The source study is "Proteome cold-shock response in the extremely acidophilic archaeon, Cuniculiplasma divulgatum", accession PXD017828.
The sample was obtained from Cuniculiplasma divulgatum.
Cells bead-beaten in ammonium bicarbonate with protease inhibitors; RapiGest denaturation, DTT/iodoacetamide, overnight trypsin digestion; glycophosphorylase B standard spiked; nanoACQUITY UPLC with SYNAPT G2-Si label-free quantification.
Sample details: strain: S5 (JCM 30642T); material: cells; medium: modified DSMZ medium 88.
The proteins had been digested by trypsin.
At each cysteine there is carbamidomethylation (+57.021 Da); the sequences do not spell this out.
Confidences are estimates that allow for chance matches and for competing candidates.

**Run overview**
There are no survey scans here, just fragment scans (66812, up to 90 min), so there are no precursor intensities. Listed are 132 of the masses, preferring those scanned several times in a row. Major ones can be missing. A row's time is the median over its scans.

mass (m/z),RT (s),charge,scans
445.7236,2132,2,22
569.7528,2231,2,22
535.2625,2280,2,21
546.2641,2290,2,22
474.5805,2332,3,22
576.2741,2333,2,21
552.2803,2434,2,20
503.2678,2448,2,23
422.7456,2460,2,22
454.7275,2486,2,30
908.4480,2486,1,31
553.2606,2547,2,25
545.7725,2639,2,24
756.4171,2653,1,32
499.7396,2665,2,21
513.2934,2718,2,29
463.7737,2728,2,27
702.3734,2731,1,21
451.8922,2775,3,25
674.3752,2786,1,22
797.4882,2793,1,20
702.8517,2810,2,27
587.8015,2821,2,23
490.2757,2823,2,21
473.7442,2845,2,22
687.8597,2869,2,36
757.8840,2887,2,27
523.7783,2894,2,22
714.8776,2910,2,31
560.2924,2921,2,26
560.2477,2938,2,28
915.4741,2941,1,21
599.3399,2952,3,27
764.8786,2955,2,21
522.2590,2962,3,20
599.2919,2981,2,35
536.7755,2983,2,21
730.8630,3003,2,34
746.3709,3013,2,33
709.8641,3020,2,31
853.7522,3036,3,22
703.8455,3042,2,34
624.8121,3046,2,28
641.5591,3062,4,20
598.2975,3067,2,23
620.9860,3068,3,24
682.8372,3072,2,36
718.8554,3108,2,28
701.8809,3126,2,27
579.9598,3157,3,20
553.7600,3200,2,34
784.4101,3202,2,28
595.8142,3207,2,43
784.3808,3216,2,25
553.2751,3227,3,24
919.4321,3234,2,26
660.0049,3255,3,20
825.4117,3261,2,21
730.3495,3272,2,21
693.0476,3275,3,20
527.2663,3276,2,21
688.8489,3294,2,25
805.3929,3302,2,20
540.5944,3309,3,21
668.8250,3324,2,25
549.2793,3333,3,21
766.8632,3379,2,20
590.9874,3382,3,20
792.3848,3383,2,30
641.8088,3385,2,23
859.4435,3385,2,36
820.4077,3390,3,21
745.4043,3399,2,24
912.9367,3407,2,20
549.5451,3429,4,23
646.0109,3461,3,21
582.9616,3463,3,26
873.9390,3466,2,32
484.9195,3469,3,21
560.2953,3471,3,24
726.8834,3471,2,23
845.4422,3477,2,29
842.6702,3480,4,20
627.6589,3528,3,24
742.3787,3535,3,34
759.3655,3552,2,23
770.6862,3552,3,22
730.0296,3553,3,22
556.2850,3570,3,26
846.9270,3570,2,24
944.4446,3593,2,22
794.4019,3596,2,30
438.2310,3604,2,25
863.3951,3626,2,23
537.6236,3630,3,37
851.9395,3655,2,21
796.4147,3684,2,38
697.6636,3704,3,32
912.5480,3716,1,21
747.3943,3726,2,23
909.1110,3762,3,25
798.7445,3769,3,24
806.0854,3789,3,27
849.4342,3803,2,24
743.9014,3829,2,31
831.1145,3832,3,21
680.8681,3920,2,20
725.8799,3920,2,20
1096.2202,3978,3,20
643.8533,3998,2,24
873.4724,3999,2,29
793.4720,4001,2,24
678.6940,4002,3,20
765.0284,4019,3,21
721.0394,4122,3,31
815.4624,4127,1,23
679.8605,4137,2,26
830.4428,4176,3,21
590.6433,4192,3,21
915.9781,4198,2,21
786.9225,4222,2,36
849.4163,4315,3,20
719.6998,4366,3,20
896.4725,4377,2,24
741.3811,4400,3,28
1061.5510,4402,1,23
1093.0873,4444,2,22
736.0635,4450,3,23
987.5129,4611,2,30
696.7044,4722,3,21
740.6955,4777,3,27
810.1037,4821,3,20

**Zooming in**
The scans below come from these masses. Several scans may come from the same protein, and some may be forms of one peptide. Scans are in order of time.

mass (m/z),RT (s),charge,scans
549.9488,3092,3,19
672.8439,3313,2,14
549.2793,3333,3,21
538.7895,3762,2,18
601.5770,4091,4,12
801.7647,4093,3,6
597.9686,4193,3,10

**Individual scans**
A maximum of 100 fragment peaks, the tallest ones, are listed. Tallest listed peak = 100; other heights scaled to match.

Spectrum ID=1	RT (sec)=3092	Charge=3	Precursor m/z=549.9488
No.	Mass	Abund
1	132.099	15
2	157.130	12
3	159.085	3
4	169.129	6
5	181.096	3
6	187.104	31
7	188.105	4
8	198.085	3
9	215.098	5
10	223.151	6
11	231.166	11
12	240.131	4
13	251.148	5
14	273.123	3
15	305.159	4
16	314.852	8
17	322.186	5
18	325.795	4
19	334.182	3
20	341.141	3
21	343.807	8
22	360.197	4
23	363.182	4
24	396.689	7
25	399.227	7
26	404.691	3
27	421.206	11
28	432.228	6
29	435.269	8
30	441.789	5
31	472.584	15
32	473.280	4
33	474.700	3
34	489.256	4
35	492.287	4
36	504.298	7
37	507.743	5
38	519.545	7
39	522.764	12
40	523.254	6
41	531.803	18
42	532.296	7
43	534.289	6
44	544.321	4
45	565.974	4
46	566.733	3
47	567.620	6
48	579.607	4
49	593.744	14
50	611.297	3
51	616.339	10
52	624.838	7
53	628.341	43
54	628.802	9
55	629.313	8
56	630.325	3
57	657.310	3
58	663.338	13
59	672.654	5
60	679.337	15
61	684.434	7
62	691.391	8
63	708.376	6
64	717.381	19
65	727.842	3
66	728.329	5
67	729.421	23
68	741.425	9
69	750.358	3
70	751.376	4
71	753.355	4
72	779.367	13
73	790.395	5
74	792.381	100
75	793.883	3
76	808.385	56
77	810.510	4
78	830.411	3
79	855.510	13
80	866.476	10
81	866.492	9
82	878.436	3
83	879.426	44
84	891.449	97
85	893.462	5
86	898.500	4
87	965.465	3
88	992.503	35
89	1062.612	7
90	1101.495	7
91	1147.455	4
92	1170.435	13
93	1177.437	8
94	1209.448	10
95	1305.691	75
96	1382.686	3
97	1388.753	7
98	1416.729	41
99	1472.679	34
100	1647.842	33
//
Hits: {"DVQGGEPVHLLNVDR": "90%"}
From: GTP cyclohydrolase MptA (mptA, A0A1N5UQE8)
Fragment annotation:
616.34  y5
729.42  y6
866.49  y7
1062.61  y9
531.80  y9(2+)
624.84  y11(2+)
1305.69  y12
717.38  y13(2+)
630.33  b12(2+)
273.12  y2-NH3
1416.73  y13-NH3
708.38  y13-H2O(2+)
187.10  a2
1647.84  precursor
188.11  a2+i

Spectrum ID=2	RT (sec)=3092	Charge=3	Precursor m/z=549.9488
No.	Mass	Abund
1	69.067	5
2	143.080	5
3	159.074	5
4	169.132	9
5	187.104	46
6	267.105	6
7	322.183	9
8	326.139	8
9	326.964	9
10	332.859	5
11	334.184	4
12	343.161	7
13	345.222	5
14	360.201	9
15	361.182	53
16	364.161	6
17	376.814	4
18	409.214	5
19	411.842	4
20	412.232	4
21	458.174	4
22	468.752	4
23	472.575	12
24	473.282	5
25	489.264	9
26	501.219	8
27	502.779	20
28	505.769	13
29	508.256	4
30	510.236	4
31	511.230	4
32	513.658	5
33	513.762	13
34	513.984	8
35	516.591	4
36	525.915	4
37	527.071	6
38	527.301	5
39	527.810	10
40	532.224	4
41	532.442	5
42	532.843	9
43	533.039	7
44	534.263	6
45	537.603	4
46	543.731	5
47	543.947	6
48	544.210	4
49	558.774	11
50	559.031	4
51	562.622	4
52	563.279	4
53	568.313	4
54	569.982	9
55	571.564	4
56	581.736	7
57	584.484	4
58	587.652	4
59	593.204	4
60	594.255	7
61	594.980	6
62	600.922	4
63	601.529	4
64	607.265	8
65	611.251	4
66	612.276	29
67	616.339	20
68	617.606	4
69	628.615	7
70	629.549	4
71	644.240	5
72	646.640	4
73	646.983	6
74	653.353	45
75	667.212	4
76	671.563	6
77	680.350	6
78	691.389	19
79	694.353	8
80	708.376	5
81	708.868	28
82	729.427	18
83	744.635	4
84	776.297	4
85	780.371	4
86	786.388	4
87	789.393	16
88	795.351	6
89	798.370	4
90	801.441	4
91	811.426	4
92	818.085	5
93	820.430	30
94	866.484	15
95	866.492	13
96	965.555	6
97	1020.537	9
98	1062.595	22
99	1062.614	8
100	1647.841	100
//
The same precursor as scan 1 and at about the same time. The peaks in common include scan 1's y5, y6, y7 and y9.
Hits: {"DVQGGEPVHLLNVDR": "90%"}
From: GTP cyclohydrolase MptA (mptA, A0A1N5UQE8)
Fragment annotation:
616.34  y5
729.43  y6
866.48  y7
965.56  y8
1062.61  y9
653.35  y12(2+)
343.16  b3
708.38  y13-H2O(2+)
708.87  y13-NH3(2+)
326.14  b3-NH3
508.26  b10-NH3(2+)
187.10  a2
543.95  precursor-H2O(3+)
1647.84  precursor

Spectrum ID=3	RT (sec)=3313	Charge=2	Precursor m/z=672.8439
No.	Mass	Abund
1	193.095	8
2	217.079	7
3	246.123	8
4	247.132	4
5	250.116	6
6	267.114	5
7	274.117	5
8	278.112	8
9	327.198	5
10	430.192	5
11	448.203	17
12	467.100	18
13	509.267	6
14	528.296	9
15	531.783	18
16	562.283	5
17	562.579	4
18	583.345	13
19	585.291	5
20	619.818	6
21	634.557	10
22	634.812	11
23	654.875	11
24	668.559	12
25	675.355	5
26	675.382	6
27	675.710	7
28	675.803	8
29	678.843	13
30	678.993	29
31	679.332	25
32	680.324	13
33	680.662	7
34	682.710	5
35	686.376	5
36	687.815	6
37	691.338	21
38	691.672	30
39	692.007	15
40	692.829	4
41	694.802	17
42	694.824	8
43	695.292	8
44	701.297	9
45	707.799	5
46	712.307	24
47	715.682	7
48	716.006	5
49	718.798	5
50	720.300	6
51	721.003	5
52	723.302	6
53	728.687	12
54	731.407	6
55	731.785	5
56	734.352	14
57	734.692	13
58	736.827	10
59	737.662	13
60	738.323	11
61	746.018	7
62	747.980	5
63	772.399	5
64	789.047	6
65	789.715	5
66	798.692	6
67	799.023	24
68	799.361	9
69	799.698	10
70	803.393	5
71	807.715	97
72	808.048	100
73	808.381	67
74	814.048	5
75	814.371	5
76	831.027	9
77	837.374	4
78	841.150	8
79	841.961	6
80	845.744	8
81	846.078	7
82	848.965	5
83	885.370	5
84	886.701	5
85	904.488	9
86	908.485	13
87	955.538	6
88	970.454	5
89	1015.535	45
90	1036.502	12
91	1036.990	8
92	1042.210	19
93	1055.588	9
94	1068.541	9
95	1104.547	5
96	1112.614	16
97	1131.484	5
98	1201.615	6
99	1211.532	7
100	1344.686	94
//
Hits: {"ESIPEATEILDK": "90%"}
From: GTP cyclohydrolase MptA (mptA, A0A1N5UQE8)
Fragment annotation:
1015.54  y9
217.08  b2
970.45  b9
772.40  y7-NH3
1344.69  precursor

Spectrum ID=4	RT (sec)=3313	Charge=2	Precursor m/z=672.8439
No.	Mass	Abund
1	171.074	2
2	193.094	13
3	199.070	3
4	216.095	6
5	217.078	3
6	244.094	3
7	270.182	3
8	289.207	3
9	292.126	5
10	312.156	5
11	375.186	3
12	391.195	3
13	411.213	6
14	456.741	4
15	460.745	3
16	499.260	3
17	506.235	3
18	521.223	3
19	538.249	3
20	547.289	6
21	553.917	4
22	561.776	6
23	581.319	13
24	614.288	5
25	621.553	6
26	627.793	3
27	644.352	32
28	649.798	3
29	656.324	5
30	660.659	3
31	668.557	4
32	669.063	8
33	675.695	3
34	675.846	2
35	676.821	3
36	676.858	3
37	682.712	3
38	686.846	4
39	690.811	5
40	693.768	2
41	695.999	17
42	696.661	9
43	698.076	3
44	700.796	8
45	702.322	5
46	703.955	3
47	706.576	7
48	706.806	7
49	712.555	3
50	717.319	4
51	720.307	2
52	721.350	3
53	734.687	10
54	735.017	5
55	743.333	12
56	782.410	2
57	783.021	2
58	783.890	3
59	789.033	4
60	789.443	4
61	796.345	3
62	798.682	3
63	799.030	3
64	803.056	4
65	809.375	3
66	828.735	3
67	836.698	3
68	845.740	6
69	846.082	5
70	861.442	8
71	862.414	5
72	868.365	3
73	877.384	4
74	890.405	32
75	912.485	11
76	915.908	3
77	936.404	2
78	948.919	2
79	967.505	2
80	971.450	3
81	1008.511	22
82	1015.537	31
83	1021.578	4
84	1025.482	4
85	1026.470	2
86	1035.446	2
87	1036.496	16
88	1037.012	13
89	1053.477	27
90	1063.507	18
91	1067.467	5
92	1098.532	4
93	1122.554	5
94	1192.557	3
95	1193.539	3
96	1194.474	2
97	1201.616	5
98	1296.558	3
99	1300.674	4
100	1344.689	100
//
Hits: {"ESIPEATEILDK": "85%", "something else": "15%"}
From: GTP cyclohydrolase MptA (mptA, A0A1N5UQE8)
Fragment annotation:
789.44  y7
1015.54  y9
217.08  b2
499.26  y9-H2O(2+)
199.07  b2-H2O
312.16  b3-H2O
538.25  b5-H2O
1344.69  precursor

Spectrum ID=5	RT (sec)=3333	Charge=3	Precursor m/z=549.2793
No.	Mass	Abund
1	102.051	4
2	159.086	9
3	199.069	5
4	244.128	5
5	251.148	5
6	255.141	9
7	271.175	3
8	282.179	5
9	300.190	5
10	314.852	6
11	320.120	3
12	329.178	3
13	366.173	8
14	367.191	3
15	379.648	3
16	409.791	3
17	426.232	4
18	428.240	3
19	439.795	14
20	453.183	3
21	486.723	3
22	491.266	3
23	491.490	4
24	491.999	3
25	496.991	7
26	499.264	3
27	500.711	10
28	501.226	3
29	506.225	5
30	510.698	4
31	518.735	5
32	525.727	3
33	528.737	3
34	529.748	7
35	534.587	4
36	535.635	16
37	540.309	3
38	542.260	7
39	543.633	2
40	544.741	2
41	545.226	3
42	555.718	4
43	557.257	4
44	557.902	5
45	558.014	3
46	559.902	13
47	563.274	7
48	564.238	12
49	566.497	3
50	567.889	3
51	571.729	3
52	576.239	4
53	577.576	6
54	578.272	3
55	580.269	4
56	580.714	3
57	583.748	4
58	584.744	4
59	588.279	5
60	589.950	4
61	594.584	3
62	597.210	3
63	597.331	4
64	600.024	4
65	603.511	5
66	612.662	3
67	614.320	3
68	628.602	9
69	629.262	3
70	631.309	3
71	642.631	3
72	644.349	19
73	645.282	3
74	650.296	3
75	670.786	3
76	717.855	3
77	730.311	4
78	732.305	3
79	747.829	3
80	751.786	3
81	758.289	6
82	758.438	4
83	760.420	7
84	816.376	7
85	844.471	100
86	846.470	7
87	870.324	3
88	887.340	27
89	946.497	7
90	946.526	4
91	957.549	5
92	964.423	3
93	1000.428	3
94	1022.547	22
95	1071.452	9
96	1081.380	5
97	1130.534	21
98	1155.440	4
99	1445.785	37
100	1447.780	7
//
Hits: not identified

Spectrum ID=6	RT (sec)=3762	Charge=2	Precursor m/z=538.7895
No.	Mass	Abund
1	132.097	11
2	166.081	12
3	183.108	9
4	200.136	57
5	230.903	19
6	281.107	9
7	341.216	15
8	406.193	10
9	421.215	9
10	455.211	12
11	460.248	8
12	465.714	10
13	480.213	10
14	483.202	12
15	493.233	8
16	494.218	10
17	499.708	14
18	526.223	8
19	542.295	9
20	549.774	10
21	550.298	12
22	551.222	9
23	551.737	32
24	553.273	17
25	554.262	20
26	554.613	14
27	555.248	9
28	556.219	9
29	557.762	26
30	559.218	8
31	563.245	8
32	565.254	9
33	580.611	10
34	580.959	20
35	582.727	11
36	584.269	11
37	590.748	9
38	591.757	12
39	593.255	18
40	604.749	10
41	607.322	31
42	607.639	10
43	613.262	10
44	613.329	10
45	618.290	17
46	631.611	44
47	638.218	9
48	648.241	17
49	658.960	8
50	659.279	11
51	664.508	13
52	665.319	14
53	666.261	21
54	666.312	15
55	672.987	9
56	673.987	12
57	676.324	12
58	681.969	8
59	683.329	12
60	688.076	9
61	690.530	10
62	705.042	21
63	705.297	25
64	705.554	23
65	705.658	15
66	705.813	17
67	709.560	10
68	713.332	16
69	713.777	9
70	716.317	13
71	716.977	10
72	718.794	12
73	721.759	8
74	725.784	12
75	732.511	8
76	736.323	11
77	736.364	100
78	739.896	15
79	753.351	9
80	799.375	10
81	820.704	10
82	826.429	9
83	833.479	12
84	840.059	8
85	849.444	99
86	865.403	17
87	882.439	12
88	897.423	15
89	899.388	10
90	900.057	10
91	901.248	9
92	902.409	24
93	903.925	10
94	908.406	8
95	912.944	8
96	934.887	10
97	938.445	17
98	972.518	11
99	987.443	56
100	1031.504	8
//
Hits: {"NLIEFVEGR": "99%"}
From: GTP cyclohydrolase MptA (mptA, A0A1N5UQE8)
Fragment annotation:
460.25  y4
607.32  y5
736.36  y6
849.44  y7
341.22  b3
200.14  a2

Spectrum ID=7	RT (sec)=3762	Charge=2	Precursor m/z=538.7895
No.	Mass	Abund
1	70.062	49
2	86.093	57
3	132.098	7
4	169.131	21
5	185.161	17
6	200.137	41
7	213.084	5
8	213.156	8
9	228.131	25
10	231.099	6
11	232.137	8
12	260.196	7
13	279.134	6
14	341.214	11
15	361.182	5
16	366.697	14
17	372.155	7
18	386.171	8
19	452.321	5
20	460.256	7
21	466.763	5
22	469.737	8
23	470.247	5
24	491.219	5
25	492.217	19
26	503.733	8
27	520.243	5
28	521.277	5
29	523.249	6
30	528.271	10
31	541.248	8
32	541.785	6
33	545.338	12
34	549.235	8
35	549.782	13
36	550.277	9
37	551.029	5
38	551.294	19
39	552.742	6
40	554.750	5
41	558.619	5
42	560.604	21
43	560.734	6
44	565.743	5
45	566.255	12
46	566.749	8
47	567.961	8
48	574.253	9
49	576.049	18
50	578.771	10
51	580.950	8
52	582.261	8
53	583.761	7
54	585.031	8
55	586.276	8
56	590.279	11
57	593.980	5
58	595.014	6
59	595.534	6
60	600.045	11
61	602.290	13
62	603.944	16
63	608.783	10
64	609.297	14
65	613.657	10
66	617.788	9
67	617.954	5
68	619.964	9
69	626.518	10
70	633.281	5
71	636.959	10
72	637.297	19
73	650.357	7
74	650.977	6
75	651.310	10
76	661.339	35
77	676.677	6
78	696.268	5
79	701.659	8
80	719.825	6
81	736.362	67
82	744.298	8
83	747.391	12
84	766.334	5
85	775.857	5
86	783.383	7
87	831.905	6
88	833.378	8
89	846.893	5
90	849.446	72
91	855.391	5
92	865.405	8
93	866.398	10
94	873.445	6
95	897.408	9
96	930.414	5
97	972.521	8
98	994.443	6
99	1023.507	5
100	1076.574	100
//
Same precursor as scan 6 and at about the same time. Recurring here: scan 6's b3, y4, y6 and y7.
Hits: {"NLIEFVEGR": "99%"}
From: GTP cyclohydrolase MptA (mptA, A0A1N5UQE8)
Fragment annotation:
232.14  y2
361.18  y3
460.26  y4
736.36  y6
849.45  y7
228.13  b2
341.21  b3
200.14  a2
1076.57  precursor

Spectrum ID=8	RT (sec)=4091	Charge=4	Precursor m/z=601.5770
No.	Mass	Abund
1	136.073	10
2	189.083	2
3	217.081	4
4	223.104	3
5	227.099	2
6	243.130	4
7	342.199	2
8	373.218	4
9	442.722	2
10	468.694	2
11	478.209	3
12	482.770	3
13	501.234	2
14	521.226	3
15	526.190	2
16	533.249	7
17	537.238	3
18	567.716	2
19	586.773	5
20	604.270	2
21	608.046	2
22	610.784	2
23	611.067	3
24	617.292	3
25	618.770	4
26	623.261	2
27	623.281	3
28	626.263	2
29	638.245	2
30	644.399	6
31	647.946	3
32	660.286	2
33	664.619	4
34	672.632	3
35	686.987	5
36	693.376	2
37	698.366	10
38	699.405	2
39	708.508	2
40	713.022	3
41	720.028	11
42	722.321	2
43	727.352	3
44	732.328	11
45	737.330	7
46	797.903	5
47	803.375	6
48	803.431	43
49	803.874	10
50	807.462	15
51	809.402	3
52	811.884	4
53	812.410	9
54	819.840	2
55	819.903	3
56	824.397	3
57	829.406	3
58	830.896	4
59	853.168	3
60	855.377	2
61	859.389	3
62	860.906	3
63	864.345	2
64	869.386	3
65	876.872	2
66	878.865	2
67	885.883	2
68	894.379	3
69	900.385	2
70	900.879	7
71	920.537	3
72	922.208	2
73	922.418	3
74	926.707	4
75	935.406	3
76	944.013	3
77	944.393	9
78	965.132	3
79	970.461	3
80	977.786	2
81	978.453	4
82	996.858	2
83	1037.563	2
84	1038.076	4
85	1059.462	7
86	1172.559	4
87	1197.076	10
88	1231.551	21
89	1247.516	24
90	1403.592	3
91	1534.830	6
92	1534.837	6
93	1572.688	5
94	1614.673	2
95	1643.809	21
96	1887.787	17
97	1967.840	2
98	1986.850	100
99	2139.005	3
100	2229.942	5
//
Hits: {"ESIPEATEILDKIPVITHNQR": "60%", "something else": "40%"}
From: GTP cyclohydrolase MptA (mptA, A0A1N5UQE8), if the peptide is right
Fragment annotation:
482.77  y8(2+)
1037.56  y18(2+)
217.08  b2
970.46  b9

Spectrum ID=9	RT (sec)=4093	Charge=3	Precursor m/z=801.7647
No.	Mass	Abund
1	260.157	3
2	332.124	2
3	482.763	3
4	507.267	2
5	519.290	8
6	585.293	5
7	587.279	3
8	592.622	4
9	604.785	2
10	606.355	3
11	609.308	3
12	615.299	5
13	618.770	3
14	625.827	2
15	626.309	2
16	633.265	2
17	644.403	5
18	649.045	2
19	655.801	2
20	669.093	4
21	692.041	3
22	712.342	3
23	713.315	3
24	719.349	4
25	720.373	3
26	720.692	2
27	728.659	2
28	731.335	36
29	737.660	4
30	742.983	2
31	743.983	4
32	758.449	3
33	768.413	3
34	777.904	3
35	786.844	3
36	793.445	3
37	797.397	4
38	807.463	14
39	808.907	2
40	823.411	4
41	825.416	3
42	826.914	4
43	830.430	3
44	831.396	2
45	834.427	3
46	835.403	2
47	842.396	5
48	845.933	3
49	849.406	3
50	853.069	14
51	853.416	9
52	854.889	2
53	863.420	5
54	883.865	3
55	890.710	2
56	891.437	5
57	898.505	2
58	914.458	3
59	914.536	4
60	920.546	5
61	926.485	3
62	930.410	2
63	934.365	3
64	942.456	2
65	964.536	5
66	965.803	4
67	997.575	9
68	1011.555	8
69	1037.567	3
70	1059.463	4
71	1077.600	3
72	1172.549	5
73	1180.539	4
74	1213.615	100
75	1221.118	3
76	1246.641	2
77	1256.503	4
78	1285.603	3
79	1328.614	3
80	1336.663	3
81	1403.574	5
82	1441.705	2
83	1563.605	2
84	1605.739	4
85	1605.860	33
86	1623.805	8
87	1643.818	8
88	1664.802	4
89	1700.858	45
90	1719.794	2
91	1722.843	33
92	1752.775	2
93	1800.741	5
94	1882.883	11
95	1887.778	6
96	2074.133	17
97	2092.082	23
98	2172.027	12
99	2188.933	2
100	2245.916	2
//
Hits: {"ESIPEATEILDKIPVITHNQR": "60%", "something else": "40%"}
From: GTP cyclohydrolase MptA (mptA, A0A1N5UQE8), if the peptide is right
Fragment annotation:
768.41  y6
964.54  y8
482.76  y8(2+)
1077.60  y9
2074.13  y18
1037.57  y18(2+)
720.37  b13(2+)

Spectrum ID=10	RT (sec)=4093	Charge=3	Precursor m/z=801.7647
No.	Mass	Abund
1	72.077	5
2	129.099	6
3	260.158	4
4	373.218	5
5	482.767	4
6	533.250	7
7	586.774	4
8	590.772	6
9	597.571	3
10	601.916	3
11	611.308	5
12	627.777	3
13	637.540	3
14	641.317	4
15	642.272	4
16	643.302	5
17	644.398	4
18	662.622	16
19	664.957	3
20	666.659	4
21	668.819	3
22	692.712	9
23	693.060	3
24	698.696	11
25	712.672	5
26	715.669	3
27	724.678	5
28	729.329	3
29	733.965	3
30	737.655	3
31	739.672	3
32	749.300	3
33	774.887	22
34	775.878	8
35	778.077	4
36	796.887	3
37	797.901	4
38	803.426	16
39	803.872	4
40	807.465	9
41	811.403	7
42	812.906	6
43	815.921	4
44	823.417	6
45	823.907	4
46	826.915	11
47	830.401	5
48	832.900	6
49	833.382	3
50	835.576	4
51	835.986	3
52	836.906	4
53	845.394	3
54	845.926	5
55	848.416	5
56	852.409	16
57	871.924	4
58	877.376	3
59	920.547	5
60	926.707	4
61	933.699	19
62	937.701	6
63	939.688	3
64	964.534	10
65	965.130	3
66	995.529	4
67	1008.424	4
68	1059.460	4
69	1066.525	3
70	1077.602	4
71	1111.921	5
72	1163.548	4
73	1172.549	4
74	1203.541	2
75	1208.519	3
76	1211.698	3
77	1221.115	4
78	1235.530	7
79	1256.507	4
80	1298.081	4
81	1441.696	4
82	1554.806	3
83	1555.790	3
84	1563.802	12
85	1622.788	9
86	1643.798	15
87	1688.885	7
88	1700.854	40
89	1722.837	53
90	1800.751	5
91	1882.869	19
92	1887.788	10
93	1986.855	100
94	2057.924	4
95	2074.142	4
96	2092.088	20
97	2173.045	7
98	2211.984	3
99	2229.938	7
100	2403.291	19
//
Hits: {"ESIPEATEILDKIPVITHNQR": "60%", "something else": "40%"}
From: GTP cyclohydrolase MptA (mptA, A0A1N5UQE8), if the peptide is right
Fragment annotation:
964.53  y8
482.77  y8(2+)
1077.60  y9
2074.14  y18
2403.29  precursor

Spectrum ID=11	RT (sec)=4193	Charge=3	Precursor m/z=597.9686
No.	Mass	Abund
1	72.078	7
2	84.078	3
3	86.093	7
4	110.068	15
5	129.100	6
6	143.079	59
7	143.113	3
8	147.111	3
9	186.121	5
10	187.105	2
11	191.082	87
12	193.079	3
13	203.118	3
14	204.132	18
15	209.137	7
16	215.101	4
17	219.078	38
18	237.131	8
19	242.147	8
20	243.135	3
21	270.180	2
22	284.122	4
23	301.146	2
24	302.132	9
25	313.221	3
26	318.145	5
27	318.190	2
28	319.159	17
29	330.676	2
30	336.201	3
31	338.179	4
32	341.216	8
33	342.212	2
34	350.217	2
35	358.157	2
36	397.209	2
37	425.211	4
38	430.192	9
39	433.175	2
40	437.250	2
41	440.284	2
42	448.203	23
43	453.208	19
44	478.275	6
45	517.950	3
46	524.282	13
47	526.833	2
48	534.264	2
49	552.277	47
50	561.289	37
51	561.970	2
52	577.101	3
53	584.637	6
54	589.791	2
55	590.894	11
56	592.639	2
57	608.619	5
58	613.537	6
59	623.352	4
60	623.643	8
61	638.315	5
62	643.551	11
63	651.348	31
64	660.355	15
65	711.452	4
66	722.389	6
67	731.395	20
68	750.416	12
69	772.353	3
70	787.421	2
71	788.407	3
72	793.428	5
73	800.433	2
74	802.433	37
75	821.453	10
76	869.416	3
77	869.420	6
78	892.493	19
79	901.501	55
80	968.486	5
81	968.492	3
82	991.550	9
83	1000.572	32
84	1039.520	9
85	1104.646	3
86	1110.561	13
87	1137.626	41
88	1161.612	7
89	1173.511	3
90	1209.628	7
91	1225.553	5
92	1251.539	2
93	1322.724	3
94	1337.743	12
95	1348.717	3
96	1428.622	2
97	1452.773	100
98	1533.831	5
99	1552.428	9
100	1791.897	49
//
Hits: no confident match

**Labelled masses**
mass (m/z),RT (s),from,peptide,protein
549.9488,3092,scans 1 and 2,DVQGGEPVHLLNVDR,mptA
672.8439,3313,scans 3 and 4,ESIPEATEILDK,mptA
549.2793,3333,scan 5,not assigned,-
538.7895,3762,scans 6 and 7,NLIEFVEGR,mptA
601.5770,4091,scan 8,ESIPEATEILDKIPVITHNQR (uncertain),"mptA, if the peptide is right"
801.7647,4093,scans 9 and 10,ESIPEATEILDKIPVITHNQR (uncertain),"mptA, if the peptide is right"
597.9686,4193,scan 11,not assigned,-

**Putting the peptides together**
- Scans 1, 2, 3, 4, 6 and 7: 3 peptides of GTP cyclohydrolase MptA (mptA, A0A1N5UQE8). These scans cover residues 6-20, 166-177 and 205-213 of its 297 residues. Scans 8, 9 and 10 may belong here too.